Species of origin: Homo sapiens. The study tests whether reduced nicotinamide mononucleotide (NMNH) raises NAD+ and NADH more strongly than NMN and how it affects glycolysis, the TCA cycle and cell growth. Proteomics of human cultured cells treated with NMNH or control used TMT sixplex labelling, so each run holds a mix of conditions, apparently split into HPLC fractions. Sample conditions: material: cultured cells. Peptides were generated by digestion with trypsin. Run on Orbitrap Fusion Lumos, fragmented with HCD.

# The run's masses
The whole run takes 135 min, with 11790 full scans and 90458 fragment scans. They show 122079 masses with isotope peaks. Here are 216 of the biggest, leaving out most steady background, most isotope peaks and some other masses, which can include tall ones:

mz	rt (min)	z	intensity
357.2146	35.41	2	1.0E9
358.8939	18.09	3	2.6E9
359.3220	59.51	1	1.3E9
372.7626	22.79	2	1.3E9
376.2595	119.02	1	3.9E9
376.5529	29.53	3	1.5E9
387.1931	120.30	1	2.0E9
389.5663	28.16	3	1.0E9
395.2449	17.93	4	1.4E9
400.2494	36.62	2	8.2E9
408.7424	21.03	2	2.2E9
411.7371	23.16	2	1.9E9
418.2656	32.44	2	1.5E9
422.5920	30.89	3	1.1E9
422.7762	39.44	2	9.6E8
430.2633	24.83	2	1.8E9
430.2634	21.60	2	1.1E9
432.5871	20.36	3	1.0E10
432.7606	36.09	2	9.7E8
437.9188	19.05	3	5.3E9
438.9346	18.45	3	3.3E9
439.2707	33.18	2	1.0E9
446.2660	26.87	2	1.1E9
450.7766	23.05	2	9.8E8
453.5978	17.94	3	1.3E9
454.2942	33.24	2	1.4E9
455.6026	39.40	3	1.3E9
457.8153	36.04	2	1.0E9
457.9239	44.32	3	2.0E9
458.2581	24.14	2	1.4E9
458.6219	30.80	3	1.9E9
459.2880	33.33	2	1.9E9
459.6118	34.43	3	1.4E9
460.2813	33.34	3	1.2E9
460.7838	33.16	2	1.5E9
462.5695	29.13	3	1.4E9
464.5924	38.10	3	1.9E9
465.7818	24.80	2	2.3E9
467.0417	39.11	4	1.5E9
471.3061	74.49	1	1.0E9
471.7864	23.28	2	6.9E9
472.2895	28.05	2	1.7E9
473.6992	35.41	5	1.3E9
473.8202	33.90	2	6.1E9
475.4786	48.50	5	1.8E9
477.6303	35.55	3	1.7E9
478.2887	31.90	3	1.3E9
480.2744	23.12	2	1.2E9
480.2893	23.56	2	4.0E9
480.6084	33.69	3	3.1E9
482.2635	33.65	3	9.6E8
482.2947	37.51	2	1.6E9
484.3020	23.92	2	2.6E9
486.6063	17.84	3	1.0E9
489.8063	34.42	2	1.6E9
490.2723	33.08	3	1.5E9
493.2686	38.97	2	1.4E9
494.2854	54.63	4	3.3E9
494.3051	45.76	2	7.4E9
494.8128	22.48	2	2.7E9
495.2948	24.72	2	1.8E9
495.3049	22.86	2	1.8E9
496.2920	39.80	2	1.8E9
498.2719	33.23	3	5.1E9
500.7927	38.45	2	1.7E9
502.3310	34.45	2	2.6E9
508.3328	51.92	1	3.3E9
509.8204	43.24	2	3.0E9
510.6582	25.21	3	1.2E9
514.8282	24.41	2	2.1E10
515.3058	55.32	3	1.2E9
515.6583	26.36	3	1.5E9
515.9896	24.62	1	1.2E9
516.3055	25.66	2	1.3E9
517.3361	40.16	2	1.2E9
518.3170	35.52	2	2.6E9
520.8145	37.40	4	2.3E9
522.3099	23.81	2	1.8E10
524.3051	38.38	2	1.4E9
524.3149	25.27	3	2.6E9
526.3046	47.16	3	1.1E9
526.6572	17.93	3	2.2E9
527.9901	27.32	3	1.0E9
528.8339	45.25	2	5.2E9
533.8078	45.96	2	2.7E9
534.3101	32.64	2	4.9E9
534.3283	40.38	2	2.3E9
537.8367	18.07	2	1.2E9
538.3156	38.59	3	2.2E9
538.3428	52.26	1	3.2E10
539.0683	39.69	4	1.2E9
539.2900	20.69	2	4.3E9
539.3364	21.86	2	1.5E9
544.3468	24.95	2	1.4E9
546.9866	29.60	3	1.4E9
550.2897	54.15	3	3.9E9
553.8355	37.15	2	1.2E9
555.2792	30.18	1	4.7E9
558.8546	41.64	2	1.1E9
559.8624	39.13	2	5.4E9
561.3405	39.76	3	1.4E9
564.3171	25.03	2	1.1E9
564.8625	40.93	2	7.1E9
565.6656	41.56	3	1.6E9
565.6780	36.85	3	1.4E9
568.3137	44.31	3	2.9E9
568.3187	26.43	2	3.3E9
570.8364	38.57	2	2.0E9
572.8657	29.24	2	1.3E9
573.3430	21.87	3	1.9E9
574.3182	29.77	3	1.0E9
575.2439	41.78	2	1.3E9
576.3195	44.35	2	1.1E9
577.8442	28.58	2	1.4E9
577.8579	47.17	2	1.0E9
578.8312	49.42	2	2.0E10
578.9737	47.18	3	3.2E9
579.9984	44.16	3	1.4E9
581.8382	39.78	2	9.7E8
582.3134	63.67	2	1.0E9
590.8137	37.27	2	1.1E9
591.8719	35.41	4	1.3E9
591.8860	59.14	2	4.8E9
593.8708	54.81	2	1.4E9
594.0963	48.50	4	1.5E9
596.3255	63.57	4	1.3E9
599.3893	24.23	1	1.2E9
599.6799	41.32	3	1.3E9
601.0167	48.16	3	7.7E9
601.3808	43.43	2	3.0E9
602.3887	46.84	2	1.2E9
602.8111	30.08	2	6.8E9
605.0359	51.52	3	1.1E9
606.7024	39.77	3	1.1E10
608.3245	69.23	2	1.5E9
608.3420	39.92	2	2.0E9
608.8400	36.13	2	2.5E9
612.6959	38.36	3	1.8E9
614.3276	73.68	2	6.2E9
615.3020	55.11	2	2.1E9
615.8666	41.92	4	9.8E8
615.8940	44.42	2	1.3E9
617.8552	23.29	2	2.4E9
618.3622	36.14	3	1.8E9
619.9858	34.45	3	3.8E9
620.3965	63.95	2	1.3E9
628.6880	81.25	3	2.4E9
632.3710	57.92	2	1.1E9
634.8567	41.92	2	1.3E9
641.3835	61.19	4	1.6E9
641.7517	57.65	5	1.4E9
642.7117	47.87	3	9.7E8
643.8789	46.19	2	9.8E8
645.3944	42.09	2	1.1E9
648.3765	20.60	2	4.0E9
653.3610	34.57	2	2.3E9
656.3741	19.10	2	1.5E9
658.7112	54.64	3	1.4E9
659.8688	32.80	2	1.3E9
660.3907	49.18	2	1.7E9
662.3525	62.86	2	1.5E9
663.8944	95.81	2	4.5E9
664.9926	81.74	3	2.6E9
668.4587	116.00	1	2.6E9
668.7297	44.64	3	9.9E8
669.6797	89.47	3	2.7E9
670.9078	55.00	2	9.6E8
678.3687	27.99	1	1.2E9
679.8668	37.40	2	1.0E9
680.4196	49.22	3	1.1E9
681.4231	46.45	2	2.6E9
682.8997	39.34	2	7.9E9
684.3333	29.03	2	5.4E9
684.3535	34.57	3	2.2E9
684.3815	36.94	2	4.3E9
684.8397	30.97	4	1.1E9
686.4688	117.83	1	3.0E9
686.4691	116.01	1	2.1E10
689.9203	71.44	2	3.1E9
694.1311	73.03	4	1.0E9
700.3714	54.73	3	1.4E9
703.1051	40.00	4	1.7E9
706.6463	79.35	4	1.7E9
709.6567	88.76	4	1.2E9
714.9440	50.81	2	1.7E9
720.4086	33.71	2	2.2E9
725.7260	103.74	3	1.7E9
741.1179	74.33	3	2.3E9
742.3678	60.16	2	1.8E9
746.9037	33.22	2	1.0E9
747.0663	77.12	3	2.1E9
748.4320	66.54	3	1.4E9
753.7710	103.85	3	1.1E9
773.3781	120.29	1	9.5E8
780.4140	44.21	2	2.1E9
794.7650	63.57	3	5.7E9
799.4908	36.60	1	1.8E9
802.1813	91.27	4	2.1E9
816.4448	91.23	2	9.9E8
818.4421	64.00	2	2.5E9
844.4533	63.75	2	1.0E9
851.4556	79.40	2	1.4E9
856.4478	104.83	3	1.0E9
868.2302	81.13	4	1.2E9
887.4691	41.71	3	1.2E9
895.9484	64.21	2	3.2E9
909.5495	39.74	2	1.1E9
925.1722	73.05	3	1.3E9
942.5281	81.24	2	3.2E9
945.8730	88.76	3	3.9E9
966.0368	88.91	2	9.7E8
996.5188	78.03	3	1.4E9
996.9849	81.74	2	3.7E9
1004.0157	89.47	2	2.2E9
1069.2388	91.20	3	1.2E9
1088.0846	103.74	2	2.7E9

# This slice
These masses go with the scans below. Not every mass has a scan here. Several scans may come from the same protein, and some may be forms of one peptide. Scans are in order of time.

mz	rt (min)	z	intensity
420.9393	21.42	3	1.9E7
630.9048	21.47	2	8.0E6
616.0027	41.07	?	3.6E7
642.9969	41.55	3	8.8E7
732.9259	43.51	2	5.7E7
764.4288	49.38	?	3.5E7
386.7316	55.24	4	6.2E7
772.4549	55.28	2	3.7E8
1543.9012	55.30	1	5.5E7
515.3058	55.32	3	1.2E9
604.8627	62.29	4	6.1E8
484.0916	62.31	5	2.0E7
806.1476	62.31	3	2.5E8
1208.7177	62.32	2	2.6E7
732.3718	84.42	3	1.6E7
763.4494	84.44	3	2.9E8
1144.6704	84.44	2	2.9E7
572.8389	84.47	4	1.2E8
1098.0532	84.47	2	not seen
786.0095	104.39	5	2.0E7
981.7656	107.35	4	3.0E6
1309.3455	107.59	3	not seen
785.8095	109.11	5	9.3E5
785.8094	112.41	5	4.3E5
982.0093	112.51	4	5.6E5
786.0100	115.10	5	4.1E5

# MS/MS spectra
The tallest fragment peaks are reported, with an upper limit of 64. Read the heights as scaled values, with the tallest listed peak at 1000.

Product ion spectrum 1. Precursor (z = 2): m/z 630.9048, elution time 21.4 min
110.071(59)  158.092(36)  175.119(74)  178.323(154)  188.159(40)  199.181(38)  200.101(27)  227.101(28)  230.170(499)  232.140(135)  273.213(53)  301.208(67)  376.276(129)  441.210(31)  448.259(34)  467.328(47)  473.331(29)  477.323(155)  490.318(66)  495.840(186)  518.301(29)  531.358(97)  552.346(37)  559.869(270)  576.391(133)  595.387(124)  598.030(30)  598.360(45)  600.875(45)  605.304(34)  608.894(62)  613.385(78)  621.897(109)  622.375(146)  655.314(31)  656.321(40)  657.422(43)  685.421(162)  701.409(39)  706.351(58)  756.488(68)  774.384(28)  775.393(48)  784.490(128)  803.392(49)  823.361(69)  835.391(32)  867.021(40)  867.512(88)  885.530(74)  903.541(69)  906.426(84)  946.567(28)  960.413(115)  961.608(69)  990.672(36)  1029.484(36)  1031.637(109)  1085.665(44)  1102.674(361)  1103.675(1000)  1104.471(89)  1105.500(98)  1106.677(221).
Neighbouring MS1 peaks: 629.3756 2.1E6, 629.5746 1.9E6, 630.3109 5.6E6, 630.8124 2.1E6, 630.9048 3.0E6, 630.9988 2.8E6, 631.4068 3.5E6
Candidates, best first:
  AAGAGK[+229.1629]VTK[+229.1629] (prob. 99%)
Protein: Elongation factor 1-alpha 1 (EEF1A1, P68104) (or a close relative)
What each peak is:
200.101  b3
230.170  cleaved tag
376.276  y1
467.328  y4(2+)
477.323  y2
495.840  y5(2+)
531.358  y6(2+)
559.869  y7(2+)
576.391  y3
595.387  y8(2+)
621.897  p-H2O(2+)
657.422  a6
685.421  b6
756.488  a7
784.490  b7
885.530  b8
990.672  y5

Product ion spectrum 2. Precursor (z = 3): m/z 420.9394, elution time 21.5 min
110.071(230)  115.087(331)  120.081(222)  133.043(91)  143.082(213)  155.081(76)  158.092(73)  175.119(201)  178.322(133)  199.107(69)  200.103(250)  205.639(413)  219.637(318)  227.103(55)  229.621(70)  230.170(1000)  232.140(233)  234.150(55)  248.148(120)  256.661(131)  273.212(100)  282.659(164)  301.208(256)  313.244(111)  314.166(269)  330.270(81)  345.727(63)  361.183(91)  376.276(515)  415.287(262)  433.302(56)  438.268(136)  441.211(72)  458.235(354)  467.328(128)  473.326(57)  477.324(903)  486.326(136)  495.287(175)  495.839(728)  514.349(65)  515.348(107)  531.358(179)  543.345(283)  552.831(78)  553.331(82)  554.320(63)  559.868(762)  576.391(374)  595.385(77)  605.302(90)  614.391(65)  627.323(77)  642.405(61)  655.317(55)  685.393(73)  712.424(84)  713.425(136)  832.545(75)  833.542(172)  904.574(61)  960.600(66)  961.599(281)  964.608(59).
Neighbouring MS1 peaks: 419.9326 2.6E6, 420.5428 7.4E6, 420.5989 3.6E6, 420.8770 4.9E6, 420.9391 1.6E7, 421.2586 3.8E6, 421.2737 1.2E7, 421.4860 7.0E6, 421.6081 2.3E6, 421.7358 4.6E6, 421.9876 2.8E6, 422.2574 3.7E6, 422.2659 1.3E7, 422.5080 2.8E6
The same neutral mass as scan 1, at another charge and at about the same time. Shared peaks include scan 1's y1, y2, y3, y4(2+), y5(2+), y6(2+), y7(2+) and y8(2+).
Candidates, best first:
  AAGAGK[+229.1629]VTK[+229.1629] (prob. 99%)
Protein: Elongation factor 1-alpha 1 (EEF1A1, P68104) (or a close relative)
What each peak is:
115.087  a2
143.082  b2
200.103  b3
230.170  cleaved tag
376.276  y1
467.328  y4(2+)
477.324  y2
486.326  int AGK[+229.1629]
495.839  y5(2+)
531.358  y6(2+)
543.345  int GAGK[+229.1629]
559.868  y7(2+)
576.391  y3
595.385  y8(2+)

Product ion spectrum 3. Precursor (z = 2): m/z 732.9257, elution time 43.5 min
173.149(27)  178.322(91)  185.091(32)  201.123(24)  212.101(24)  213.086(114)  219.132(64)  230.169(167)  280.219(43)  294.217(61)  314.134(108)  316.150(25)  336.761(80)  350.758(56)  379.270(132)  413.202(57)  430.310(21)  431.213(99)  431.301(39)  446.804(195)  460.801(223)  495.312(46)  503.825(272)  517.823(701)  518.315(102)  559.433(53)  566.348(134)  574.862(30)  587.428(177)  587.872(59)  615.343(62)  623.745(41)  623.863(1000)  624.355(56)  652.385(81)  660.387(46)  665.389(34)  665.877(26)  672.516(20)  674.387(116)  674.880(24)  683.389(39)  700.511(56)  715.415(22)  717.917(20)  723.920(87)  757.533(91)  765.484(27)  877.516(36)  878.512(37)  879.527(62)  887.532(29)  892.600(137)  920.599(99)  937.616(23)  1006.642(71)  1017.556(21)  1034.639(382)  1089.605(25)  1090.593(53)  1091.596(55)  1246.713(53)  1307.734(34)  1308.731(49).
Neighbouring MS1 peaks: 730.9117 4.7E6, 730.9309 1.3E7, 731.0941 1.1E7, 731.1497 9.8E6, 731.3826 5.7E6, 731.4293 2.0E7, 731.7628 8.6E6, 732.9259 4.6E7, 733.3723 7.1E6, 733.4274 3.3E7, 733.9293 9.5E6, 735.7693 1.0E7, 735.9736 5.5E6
Candidates, best first:
  [+229.1629]-K[+229.1629]IGYNPDTV (prob. 99%)
Protein: Elongation factor 1-alpha 1 (EEF1A1, P68104) (or a close relative)
What each peak is:
185.091  int PD-CO
201.123  y2-H2O
212.101  int NP
213.086  int PD
219.132  y2
230.169  cleaved tag
314.134  int PDT
316.150  y3-H2O
413.202  y4-H2O
431.213  y4
460.801  b4(2+)
517.823  b5(2+)
559.433  a1
566.348  b6(2+)
587.428  b1
615.343  b7-NH3(2+)
623.863  b7(2+)
665.877  b8-NH3(2+)
672.516  a2
674.387  b8(2+)
700.511  b2
723.920  p-H2O(2+)
757.533  b3
892.600  a4
920.599  b4
1006.642  a5
1034.639  b5
1246.713  b7

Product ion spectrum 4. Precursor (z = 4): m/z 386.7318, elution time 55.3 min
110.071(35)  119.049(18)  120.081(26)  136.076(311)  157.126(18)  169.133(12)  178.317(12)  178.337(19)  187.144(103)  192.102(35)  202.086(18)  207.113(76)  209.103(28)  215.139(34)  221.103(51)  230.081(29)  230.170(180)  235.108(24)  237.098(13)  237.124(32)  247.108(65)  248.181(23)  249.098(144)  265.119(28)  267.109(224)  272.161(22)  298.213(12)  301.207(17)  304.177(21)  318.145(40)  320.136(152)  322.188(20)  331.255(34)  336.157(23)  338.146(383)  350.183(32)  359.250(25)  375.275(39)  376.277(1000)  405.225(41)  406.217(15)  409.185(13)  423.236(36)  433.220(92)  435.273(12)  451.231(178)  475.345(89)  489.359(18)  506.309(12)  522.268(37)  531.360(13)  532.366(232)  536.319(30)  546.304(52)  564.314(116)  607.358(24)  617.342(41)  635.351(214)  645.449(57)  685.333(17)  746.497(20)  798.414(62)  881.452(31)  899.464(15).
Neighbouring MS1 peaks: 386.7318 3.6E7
Candidates, best first:
  EHALLAYTLGVK[+229.1629] (prob. 99%)
Protein: Elongation factor 1-alpha 1 (EEF1A1, P68104) (or a close relative)
What each peak is:
110.071  H immonium
136.076  Y immonium
187.144  int TL-CO
207.113  int AY-CO
209.103  int HA
215.139  int TL
230.170  cleaved tag
235.108  int AY
237.124  int YT-CO
247.108  int YT-H2O
249.098  b2-H2O
265.119  int YT
267.109  b2
272.161  int TLG
298.213  int ALL
318.145  int AYT-H2O
320.136  b3-H2O
322.188  int HAL
336.157  int AYT
338.146  b3
359.250  y1-NH3
376.277  y1
423.236  a4
433.220  b4-H2O
435.273  int HALL
451.231  b4
475.345  y2
532.366  y3
536.319  a5
546.304  b5-H2O
564.314  b5
607.358  a6
617.342  b6-H2O
635.351  b6
645.449  y4
746.497  y5
798.414  b7
881.452  b8-H2O
899.464  b8

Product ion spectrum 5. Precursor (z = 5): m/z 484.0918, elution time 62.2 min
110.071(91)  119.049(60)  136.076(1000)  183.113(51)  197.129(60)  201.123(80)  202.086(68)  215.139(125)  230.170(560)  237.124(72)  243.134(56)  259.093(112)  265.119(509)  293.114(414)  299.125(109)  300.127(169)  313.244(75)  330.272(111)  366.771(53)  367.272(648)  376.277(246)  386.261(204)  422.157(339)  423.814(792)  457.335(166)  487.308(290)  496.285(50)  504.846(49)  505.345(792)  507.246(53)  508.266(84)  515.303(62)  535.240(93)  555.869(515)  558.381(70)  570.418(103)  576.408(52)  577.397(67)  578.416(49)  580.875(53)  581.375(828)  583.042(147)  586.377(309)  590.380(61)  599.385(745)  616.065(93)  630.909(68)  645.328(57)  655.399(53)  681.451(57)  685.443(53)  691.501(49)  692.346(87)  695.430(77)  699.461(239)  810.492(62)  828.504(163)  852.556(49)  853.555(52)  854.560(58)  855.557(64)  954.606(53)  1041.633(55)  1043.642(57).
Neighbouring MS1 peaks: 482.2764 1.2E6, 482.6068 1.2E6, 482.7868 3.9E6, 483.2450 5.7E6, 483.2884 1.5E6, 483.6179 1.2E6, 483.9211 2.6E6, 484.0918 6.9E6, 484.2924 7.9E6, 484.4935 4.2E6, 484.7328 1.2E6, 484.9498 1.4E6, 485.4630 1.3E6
Candidates, best first:
  YEEIVK[+229.1629]EVSTYIK[+229.1629]K[+229.1629] (prob. 99%)
Protein: Elongation factor 1-alpha 1 (EEF1A1, P68104) (or a close relative)
What each peak is:
136.076  Y immonium
215.139  int EI-CO
230.170  cleaved tag
243.134  int EI
259.093  int EE
265.119  a2
293.114  b2
367.272  y2(2+)
376.277  y1
422.157  b3
423.814  y3(2+)
457.335  int VK[+229.1629]
487.308  int K[+229.1629]E
496.285  b6(2+)
505.345  y4(2+)
507.246  a4
535.240  b4
555.869  y5(2+)
570.418  int IVK[+229.1629]
586.377  int VK[+229.1629]E
590.380  y6-H2O(2+)
599.385  y6(2+)
685.443  int VK[+229.1629]EV
699.461  int EIVK[+229.1629]

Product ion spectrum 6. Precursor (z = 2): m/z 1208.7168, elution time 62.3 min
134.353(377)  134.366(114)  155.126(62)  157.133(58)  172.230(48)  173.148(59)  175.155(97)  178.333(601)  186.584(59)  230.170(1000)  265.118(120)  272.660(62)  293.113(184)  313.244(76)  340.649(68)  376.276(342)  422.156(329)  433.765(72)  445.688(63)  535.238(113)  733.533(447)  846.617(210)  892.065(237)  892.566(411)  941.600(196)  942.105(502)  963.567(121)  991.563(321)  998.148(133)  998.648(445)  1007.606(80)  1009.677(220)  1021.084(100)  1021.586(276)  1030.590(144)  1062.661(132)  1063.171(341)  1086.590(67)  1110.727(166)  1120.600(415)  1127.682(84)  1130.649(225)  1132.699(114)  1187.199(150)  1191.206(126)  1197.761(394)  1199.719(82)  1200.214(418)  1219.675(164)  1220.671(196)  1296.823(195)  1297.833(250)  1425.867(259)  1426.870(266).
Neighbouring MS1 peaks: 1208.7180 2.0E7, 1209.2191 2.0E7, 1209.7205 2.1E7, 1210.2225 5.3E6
The same neutral mass as scan 5, in a different charge state and at about the same time. The peaks in common include that scan's b2, b3, b4 and y1.
Candidates, best first:
  YEEIVK[+229.1629]EVSTYIK[+229.1629]K[+229.1629] (prob. 99%)
Protein: Elongation factor 1-alpha 1 (EEF1A1, P68104) (or a close relative)
What each peak is:
230.170  cleaved tag
265.118  a2
293.113  b2
376.276  y1
422.156  b3
535.238  b4
733.533  y2
846.617  y3
892.065  y9(2+)
892.566  y9(2+)+i
941.600  y10(2+)
963.567  a6
991.563  b6
998.148  y11(2+)
1009.677  y4
1021.084  b13(2+)
1062.661  y12(2+)
1110.727  y5
1120.600  b7
1197.761  y6
1199.719  p-H2O(2+)
1200.214  p-NH3(2+)
1219.675  b8
1220.671  b8+i
1296.823  y7
1297.833  y7+i
1425.867  y8
1426.870  y8+i

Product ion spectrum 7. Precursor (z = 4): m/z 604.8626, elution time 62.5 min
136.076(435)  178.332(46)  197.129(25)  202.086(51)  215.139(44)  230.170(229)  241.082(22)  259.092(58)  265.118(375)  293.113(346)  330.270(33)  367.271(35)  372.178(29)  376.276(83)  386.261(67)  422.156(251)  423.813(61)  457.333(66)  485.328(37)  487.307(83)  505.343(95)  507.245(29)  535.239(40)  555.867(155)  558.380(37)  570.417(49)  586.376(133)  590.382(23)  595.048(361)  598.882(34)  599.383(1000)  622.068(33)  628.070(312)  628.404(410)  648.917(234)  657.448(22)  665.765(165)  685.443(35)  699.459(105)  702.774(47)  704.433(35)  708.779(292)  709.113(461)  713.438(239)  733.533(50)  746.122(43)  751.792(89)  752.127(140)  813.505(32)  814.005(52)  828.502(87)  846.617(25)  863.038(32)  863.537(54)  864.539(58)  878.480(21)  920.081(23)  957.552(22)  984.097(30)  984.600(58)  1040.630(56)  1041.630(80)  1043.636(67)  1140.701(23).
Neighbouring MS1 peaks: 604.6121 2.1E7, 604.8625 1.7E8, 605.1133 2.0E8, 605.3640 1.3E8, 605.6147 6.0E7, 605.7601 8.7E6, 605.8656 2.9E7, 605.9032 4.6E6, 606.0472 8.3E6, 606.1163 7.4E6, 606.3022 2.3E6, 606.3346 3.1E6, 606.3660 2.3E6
The same neutral mass as scan 5, in a different charge state and at about the same time. The peaks in common include scan 5's b3, b4, y1, y2(2+), y3(2+), y4(2+), y5(2+) and y6(2+).
Candidates, best first:
  YEEIVK[+229.1629]EVSTYIK[+229.1629]K[+229.1629] (prob. 99%)
Protein: Elongation factor 1-alpha 1 (EEF1A1, P68104) (or a close relative)
What each peak is:
136.076  Y immonium
230.170  cleaved tag
241.082  int EE-H2O
259.092  int EE
265.118  a2
293.113  b2
367.271  y2(2+)
372.178  int EEI
376.276  y1
422.156  b3
423.813  y3(2+)
457.333  int VK[+229.1629]
487.307  int K[+229.1629]E
505.343  y4(2+)
507.245  a4
535.239  b4
555.867  y5(2+)
570.417  int IVK[+229.1629]
586.376  int VK[+229.1629]E
590.382  y6-H2O(2+)
595.048  y9(3+)
599.383  y6(2+)
628.070  y10(3+)
628.404  y10(3+)+i
648.917  y7(2+)
665.765  y11(3+)
685.443  int VK[+229.1629]EV
699.459  int EIVK[+229.1629]
704.433  y8-H2O(2+)
708.779  y12(3+)
709.113  y12(3+)+i
713.438  y8(2+)
733.533  y2
751.792  y13(3+)
752.127  y13(3+)+i
846.617  y3

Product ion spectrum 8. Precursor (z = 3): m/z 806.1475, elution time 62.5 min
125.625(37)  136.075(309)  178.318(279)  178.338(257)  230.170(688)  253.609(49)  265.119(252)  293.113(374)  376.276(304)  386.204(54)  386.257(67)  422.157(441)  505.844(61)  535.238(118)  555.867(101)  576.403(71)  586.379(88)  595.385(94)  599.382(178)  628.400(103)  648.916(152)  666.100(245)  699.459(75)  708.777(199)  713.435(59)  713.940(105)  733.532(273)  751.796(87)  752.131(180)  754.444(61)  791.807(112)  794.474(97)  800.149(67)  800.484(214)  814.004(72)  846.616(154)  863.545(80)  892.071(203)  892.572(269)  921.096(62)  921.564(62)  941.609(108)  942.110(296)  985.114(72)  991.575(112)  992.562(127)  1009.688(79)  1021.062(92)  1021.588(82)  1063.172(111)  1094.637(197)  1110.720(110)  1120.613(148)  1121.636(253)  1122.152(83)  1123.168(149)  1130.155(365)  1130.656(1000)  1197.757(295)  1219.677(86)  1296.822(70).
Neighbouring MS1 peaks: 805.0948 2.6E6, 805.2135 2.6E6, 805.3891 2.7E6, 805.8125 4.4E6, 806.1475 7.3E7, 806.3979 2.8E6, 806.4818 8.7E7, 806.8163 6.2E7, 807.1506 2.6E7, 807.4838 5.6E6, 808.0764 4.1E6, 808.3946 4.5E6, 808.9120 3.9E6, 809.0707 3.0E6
Same neutral mass as scan 7, at another charge and at about the same time. Shared peaks include scan 7's y2, y3, y5(2+), y6(2+), y7(2+), y8(2+), y12(3+) and y13(3+).
Candidates, best first:
  YEEIVK[+229.1629]EVSTYIK[+229.1629]K[+229.1629] (prob. 99%)
Protein: Elongation factor 1-alpha 1 (EEF1A1, P68104) (or a close relative)
What each peak is:
136.075  Y immonium
230.170  cleaved tag
265.119  a2
293.113  b2
376.276  y1
422.157  b3
535.238  b4
555.867  y5(2+)
586.379  int VK[+229.1629]E
599.382  y6(2+)
648.916  y7(2+)
699.459  int EIVK[+229.1629]
708.777  y12(3+)
713.435  y8(2+)
733.532  y2
751.796  y13(3+)
752.131  y13(3+)+i
800.149  p-H2O(3+)
800.484  p-NH3(3+)
846.616  y3
892.071  y9(2+)
892.572  y9(2+)+i
941.609  y10(2+)
991.575  b6
1009.688  y4
1110.720  y5
1120.613  b7
1197.757  y6
1219.677  b8
1296.822  y7

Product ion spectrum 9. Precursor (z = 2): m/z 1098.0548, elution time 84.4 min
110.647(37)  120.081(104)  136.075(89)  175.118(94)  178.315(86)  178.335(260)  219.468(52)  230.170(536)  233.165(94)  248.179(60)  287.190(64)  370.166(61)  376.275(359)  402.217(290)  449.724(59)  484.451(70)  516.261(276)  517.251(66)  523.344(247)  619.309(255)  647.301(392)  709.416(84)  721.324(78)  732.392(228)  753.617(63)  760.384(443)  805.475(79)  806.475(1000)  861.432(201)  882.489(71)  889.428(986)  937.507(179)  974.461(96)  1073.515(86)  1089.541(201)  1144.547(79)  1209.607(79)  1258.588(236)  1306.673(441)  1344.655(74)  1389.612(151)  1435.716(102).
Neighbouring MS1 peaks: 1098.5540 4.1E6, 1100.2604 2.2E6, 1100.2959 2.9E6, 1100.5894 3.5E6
Candidates, best first:
  [+229.1629]-GDNMLEPSANMPWFK[+229.1629] (prob. 99%)
Protein: Elongation factor 1-alpha 1 (EEF1A1, P68104) (or a close relative)
What each peak is:
120.081  F immonium
230.170  cleaved tag
287.190  b1
376.275  y1
402.217  b2
516.261  b3
523.344  y2
619.309  a4
647.301  b4
709.416  y3
732.392  a5
760.384  b5
806.475  y4
861.432  a6
889.428  b6
937.507  y5
1073.515  b8
1089.541  p-NH3(2+)
1144.547  b9
1209.607  y8
1258.588  b10
1306.673  y9
1389.612  b11
1435.716  y10

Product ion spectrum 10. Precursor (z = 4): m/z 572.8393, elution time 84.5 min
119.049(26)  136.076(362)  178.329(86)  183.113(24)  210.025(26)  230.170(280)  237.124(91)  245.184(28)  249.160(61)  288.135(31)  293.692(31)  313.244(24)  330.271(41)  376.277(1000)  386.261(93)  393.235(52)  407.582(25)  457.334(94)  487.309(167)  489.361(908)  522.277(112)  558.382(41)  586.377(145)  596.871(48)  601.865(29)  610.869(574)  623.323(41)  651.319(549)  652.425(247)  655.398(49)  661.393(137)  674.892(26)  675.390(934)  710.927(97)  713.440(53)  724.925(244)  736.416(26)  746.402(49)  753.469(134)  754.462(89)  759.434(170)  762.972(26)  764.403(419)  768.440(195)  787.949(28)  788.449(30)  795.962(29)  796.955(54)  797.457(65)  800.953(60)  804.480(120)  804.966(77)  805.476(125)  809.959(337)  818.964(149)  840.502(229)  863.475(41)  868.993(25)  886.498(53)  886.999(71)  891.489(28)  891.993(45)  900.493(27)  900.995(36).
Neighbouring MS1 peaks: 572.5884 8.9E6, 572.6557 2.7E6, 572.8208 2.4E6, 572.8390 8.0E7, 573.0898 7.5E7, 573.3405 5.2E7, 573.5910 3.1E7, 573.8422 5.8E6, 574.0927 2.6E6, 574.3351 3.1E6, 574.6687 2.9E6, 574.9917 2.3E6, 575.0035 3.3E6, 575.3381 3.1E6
Candidates, best first:
  [+229.1629]-YEEIVK[+229.1629]EVSTYIK[+229.1629] (prob. 99%)
Protein: Elongation factor 1-alpha 1 (EEF1A1, P68104) (or a close relative)
What each peak is:
136.076  Y immonium
230.170  cleaved tag
245.184  y2(2+)
376.277  y1
393.235  b1
457.334  int VK[+229.1629]
487.309  int K[+229.1629]E
489.361  y2
522.277  b2
586.377  int VK[+229.1629]E
601.865  b6-H2O(2+)
610.869  b6(2+)
623.323  a3
651.319  b3
652.425  y3
675.390  b7(2+)
713.440  y8(2+)
724.925  b8(2+)
753.469  y4
754.462  y9-NH3(2+)
759.434  b9-H2O(2+)
762.972  y9(2+)
764.403  b4
768.440  b9(2+)
809.959  b10-H2O(2+)
818.964  b10(2+)
840.502  y5
863.475  b5
891.489  b11-H2O(2+)
891.993  b11-H2O(2+)+i
900.493  b11(2+)
900.995  b11(2+)+i

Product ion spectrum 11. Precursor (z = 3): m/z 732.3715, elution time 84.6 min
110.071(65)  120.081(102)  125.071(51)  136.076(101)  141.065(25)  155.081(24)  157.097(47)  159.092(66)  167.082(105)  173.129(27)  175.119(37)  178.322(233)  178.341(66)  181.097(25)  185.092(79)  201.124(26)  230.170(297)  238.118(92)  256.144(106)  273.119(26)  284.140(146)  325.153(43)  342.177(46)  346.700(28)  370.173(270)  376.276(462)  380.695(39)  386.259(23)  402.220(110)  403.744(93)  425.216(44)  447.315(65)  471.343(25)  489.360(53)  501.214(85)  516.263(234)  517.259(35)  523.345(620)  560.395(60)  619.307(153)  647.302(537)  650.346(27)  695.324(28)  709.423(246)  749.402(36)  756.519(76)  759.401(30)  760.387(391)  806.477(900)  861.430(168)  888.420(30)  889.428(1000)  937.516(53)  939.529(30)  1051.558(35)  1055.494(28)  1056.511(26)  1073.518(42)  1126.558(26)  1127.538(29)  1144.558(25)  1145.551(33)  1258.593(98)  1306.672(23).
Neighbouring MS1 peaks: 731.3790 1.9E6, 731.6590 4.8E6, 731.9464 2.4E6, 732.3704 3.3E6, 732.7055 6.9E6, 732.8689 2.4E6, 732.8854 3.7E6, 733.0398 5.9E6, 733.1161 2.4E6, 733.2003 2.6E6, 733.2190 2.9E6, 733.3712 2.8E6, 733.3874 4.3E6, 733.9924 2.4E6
The same neutral mass as scan 9, at another charge and at about the same time. Recurring here: scan 9's b9, b10, y1, y2, y3, y4, y5 and y9.
Candidates, best first:
  [+229.1629]-GDNMLEPSANMPWFK[+229.1629] (prob. 99%)
Protein: Elongation factor 1-alpha 1 (EEF1A1, P68104) (or a close relative)
What each peak is:
120.081  F immonium
157.097  int PS-CO
159.092  W immonium
167.082  int PS-H2O
185.092  int PS
230.170  cleaved tag
256.144  int PW-CO
273.119  int SAN
284.140  int PW
346.700  y3-NH3(2+)
370.173  int PSAN
376.276  y1
402.220  b2
403.744  y4(2+)
501.214  int PSANM
516.263  b3
523.345  y2
619.307  a4
647.302  b4
709.423  y3
760.387  b5
806.477  y4
861.430  a6
889.428  b6
937.516  y5
1051.558  y6
1055.494  b8-H2O
1073.518  b8
1144.558  b9
1258.593  b10
1306.672  y9

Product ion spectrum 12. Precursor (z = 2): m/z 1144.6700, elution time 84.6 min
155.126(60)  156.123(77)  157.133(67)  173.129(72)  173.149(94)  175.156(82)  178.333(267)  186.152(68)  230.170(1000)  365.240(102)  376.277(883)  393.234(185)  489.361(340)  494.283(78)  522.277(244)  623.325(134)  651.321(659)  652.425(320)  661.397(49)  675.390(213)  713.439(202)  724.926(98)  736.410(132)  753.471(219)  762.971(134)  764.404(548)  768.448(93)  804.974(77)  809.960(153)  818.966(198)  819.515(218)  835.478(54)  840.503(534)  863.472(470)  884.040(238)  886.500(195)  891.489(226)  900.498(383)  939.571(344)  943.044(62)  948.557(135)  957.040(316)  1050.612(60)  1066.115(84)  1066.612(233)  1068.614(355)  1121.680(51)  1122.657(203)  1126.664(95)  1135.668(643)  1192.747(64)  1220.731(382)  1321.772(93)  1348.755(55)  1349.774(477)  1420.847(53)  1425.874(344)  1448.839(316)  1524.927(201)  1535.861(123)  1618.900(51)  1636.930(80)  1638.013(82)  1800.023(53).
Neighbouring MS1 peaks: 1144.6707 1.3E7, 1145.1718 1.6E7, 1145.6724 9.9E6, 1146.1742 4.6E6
The same neutral mass as scan 10, in a different charge state and at about the same time. The peaks in common include scan 10's b11(2+), y1, y2, y3, y4, y5, y8(2+) and y9(2+).
Candidates, best first:
  [+229.1629]-YEEIVK[+229.1629]EVSTYIK[+229.1629] (prob. 99%)
Protein: Elongation factor 1-alpha 1 (EEF1A1, P68104) (or a close relative)
What each peak is:
230.170  cleaved tag
365.240  a1
376.277  y1
393.234  b1
489.361  y2
494.283  a2
522.277  b2
623.325  a3
651.321  b3
652.425  y3
675.390  b7(2+)
713.439  y8(2+)
724.926  b8(2+)
736.410  a4
753.471  y4
762.971  y9(2+)
764.404  b4
768.448  b9(2+)
809.960  b10-H2O(2+)
818.966  b10(2+)
819.515  y10(2+)
835.478  a5
840.503  y5
863.472  b5
884.040  y11(2+)
891.489  b11-H2O(2+)
900.498  b11(2+)
939.571  y6
948.557  y12(2+)
957.040  b12(2+)
1050.612  y7-H2O
1068.614  y7
1135.668  p-H2O(2+)
1220.731  b6
1321.772  a7
1349.774  b7
1420.847  a8
1425.874  y8
1448.839  b8
1535.861  b9
1618.900  b10-H2O
1636.930  b10
1638.013  y10

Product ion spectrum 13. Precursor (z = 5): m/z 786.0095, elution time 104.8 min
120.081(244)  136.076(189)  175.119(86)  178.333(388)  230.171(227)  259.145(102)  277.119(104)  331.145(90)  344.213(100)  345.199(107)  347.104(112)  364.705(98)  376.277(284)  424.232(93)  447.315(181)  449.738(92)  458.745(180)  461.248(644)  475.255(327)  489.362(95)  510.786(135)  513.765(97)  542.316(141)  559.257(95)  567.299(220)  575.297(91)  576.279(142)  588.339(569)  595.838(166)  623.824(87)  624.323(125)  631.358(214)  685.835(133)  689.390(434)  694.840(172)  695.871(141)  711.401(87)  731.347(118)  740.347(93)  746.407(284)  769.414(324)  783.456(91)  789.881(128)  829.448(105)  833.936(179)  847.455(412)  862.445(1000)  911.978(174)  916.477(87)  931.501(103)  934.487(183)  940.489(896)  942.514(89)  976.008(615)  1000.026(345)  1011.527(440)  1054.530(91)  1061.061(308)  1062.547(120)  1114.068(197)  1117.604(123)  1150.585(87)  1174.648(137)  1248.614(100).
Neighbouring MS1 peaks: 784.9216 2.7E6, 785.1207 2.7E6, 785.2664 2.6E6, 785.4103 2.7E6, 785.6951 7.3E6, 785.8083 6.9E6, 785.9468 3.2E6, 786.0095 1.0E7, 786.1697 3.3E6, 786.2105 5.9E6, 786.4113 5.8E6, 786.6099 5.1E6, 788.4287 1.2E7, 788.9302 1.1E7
Candidates, best first:
  [+229.1629]-NMITGTSQADC[+57.0215]AVLIVAAGVGEFEAGISK[+229.1629]N[+0.9840]GQTR isolated at M+1 (prob. 90%)
Protein: Elongation factor 1-alpha 1 (EEF1A1, P68104) (or a close relative)
What each peak is:
120.081  F immonium
175.119  y1
230.171  cleaved tag
277.119  int EF
331.145  int C[+57.0215]AV
344.213  b1
347.104  int ADC[+57.0215]
461.248  y4
475.255  b2
510.786  y7(2+)
575.297  y14(3+)
576.279  y5
588.339  b3
595.838  y9(2+)
631.358  y10(2+)
689.390  b4
746.407  b5
769.414  y12(2+)
829.448  b6-H2O
833.936  y13(2+)
847.455  b6
862.445  y14(2+)
911.978  y15(2+)
916.477  b7-H2O
934.487  b7
940.489  y16(2+)
976.008  y17(2+)
1011.527  y18(2+)
1061.061  y19(2+)
1062.547  b8
1117.604  y20(2+)
1248.614  b10

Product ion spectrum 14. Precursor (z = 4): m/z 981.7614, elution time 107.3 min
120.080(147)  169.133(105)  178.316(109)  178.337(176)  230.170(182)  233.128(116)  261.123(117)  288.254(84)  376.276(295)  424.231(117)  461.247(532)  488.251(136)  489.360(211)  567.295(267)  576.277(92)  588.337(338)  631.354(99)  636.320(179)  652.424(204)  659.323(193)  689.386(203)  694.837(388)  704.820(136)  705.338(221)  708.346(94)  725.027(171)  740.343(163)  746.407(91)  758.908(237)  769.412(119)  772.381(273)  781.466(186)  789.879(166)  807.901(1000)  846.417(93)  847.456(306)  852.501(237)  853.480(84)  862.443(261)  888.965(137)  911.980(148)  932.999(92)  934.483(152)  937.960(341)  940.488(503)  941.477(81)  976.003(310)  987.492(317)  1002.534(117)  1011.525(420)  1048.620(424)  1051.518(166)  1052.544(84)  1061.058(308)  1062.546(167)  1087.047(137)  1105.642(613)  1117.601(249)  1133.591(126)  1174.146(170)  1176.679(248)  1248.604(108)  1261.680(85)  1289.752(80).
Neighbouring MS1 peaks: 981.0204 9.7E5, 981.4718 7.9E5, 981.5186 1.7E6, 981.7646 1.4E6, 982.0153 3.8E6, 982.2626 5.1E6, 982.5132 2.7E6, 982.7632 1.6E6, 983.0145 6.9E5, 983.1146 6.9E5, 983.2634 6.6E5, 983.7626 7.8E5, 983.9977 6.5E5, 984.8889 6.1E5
Candidates, best first:
  [+229.1629]-NMITGTSQADC[+57.0215]AVLIVAAGVGEFEAGISK[+229.1629]NGQTR (prob. 90%)
Protein: Elongation factor 1-alpha 1 (EEF1A1, P68104) (or a close relative)
What each peak is:
120.080  F immonium
230.170  cleaved tag
461.247  y4
588.337  b3
689.386  b4
746.407  b5
847.456  b6
934.483  b7
1062.546  b8
1133.591  b9
1248.604  b10

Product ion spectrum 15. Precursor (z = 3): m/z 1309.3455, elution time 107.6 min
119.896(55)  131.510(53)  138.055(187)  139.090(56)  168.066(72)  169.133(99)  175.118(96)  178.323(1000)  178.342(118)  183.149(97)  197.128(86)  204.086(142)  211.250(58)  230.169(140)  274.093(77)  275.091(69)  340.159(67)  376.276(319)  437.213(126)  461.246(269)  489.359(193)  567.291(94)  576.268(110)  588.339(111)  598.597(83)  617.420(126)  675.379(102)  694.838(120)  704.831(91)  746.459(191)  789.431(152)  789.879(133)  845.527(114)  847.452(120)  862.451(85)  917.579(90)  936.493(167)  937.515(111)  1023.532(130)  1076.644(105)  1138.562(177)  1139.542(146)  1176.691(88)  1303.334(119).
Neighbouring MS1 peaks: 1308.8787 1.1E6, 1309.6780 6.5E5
Candidates, best first:
  [+229.1629]-NMITGTSQADC[+57.0215]AVLIVAAGVGEFEAGISK[+229.1629]N[+0.9840]GQTR isolated at M+1 (prob. 60%)
Protein: Elongation factor 1-alpha 1 (EEF1A1, P68104) (or a close relative), if the peptide is right
What each peak is:
175.118  y1
230.169  cleaved tag
461.246  y4
576.268  y5
588.339  b3
847.452  b6
862.451  y14(2+)
1303.334  p-NH3(3+)

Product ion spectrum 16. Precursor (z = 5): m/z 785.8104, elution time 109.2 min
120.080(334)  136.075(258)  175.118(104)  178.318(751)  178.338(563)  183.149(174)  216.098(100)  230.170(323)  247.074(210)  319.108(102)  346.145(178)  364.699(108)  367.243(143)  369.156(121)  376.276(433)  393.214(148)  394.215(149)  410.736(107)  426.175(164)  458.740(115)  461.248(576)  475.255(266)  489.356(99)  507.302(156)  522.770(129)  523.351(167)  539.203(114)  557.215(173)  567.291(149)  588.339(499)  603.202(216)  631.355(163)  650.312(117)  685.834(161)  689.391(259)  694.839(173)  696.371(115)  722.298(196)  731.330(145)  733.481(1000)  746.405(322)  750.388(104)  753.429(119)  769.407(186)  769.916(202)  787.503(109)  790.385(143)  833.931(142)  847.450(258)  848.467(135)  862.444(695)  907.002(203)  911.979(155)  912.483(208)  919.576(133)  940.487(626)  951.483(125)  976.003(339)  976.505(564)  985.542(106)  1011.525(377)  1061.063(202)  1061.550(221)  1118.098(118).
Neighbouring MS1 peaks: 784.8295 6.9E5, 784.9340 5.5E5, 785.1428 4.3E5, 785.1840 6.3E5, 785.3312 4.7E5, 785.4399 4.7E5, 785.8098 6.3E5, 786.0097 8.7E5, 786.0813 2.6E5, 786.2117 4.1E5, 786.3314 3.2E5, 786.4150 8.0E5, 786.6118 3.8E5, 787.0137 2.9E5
Against scan 14, this peptide measures about 1.00 Da heavier. Shared peaks include that scan's b3, b4, b5, b6 and y4.
Candidates, best first:
  [+229.1629]-NMITGTSQADC[+57.0215]AVLIVAAGVGEFEAGISK[+229.1629]N[+0.9840]GQTR (prob. 90%)
Protein: Elongation factor 1-alpha 1 (EEF1A1, P68104) (or a close relative)
What each peak is:
120.080  F immonium
175.118  y1
230.170  cleaved tag
461.248  y4
475.255  b2
588.339  b3
631.355  y10(2+)
689.391  b4
746.405  b5
769.407  y12(2+)
769.916  y12(2+)+i
833.931  y13(2+)
847.450  b6
862.444  y14(2+)
911.979  y15(2+)
912.483  y15(2+)+i
940.487  y16(2+)
976.003  y17(2+)
976.505  y17(2+)+i
1011.525  y18(2+)
1061.063  y19(2+)

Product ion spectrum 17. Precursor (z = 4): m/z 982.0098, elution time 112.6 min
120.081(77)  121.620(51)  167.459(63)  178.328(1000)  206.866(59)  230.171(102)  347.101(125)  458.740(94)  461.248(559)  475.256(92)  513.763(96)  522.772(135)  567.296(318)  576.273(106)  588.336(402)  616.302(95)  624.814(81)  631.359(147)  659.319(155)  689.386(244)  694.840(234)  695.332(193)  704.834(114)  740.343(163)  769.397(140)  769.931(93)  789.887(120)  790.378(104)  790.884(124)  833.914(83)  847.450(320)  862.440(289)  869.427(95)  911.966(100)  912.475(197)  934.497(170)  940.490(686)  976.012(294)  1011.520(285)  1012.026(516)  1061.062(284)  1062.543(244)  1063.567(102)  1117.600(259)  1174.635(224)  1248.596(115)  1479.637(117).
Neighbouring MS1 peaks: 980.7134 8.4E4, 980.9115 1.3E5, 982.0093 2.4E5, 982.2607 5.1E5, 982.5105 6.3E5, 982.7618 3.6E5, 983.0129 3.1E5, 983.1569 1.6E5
Same neutral mass as scan 16, at another charge, but 3 min later. Shared peaks include that scan's y10(2+), y12(2+), y14(2+), y15(2+), y16(2+), y17(2+), y18(2+) and y19(2+).
Candidates, best first:
  [+229.1629]-NMITGTSQADC[+57.0215]AVLIVAAGVGEFEAGISK[+229.1629]N[+0.9840]GQTR (prob. 98%)
Protein: Elongation factor 1-alpha 1 (EEF1A1, P68104) (or a close relative)
What each peak is:
120.081  F immonium
230.171  cleaved tag
347.101  int ADC[+57.0215]
461.248  y4
475.256  b2
576.273  y5
588.336  b3
631.359  y10(2+)
689.386  b4
769.397  y12(2+)
847.450  b6
862.440  y14(2+)
911.966  y15(2+)
912.475  y15(2+)+i
934.497  b7
940.490  y16(2+)
976.012  y17(2+)
1011.520  y18(2+)
1012.026  y18(2+)+i
1061.062  y19(2+)
1062.543  b8
1117.600  y20(2+)
1248.596  b10

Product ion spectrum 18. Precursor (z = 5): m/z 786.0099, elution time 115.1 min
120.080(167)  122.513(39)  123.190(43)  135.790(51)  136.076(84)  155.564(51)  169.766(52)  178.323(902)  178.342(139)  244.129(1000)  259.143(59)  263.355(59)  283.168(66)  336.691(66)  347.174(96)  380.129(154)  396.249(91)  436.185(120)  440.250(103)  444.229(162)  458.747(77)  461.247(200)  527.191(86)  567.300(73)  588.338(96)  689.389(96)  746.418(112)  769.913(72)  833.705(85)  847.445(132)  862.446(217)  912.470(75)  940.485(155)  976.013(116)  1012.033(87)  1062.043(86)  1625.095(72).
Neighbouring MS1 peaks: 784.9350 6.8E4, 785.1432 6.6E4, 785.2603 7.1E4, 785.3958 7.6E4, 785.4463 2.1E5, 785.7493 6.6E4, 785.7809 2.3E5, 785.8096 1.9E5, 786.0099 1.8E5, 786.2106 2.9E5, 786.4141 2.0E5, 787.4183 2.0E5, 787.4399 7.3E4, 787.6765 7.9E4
Candidates, best first:
  [+229.1629]-NMITGTSQADC[+57.0215]AVLIVAAGVGEFEAGISK[+229.1629]N[+0.9840]GQTR isolated at M+1 (prob. 60%)
Protein: Elongation factor 1-alpha 1 (EEF1A1, P68104) (or a close relative), if the peptide is right
What each peak is:
120.080  F immonium
259.143  y2-NH3
444.229  y4-NH3
458.747  y6-NH3(2+)
461.247  y4
588.338  b3
689.389  b4
746.418  b5
847.445  b6
862.446  y14(2+)
940.485  y16(2+)
976.013  y17(2+)

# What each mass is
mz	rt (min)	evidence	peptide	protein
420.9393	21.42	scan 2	AAGAGK[+229.1629]VTK[+229.1629]	EEF1A1 (or a close relative)
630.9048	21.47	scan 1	AAGAGK[+229.1629]VTK[+229.1629]	EEF1A1 (or a close relative)
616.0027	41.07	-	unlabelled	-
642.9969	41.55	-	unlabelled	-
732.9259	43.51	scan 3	[+229.1629]-K[+229.1629]IGYNPDTV	EEF1A1 (or a close relative)
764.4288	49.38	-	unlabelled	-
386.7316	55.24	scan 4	EHALLAYTLGVK[+229.1629]	EEF1A1 (or a close relative)
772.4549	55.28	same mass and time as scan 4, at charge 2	EHALLAYTLGVK[+229.1629]	EEF1A1 (or a close relative)
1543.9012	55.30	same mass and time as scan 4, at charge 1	EHALLAYTLGVK[+229.1629]	EEF1A1 (or a close relative)
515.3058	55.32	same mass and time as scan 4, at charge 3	EHALLAYTLGVK[+229.1629]	EEF1A1 (or a close relative)
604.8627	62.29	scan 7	YEEIVK[+229.1629]EVSTYIK[+229.1629]K[+229.1629]	EEF1A1 (or a close relative)
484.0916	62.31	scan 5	YEEIVK[+229.1629]EVSTYIK[+229.1629]K[+229.1629]	EEF1A1 (or a close relative)
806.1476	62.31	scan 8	YEEIVK[+229.1629]EVSTYIK[+229.1629]K[+229.1629]	EEF1A1 (or a close relative)
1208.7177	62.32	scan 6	YEEIVK[+229.1629]EVSTYIK[+229.1629]K[+229.1629]	EEF1A1 (or a close relative)
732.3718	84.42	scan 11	[+229.1629]-GDNMLEPSANMPWFK[+229.1629]	EEF1A1 (or a close relative)
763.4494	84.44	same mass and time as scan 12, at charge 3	[+229.1629]-YEEIVK[+229.1629]EVSTYIK[+229.1629]	EEF1A1 (or a close relative)
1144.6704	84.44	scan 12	[+229.1629]-YEEIVK[+229.1629]EVSTYIK[+229.1629]	EEF1A1 (or a close relative)
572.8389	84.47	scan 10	[+229.1629]-YEEIVK[+229.1629]EVSTYIK[+229.1629]	EEF1A1 (or a close relative)
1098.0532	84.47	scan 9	[+229.1629]-GDNMLEPSANMPWFK[+229.1629]	EEF1A1 (or a close relative)
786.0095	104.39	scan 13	[+229.1629]-NMITGTSQADC[+57.0215]AVLIVAAGVGEFEAGISK[+229.1629]N[+0.9840]GQTR isolated at M+1	EEF1A1 (or a close relative)
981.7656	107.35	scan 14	[+229.1629]-NMITGTSQADC[+57.0215]AVLIVAAGVGEFEAGISK[+229.1629]NGQTR	EEF1A1 (or a close relative)
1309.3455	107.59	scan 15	[+229.1629]-NMITGTSQADC[+57.0215]AVLIVAAGVGEFEAGISK[+229.1629]N[+0.9840]GQTR isolated at M+1 (uncertain)	EEF1A1 (or a close relative), if the peptide is right
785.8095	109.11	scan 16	[+229.1629]-NMITGTSQADC[+57.0215]AVLIVAAGVGEFEAGISK[+229.1629]N[+0.9840]GQTR	EEF1A1 (or a close relative)
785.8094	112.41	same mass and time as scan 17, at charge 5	[+229.1629]-NMITGTSQADC[+57.0215]AVLIVAAGVGEFEAGISK[+229.1629]N[+0.9840]GQTR	EEF1A1 (or a close relative)
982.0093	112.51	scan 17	[+229.1629]-NMITGTSQADC[+57.0215]AVLIVAAGVGEFEAGISK[+229.1629]N[+0.9840]GQTR	EEF1A1 (or a close relative)
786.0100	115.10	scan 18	[+229.1629]-NMITGTSQADC[+57.0215]AVLIVAAGVGEFEAGISK[+229.1629]N[+0.9840]GQTR isolated at M+1 (uncertain)	EEF1A1 (or a close relative), if the peptide is right

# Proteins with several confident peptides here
- Scans 1, 2, 3, 4, 5, 6, 7, 8, 9, 10, 11, 12, 13, 14, 16 and 17: 7 peptides of Elongation factor 1-alpha 1 (EEF1A1, P68104). These scans cover residues 101-146, 167-188, 198-212 and 445-453 of its 462 residues. Each could also come from a close relative. Scans 15 and 18 may belong here too.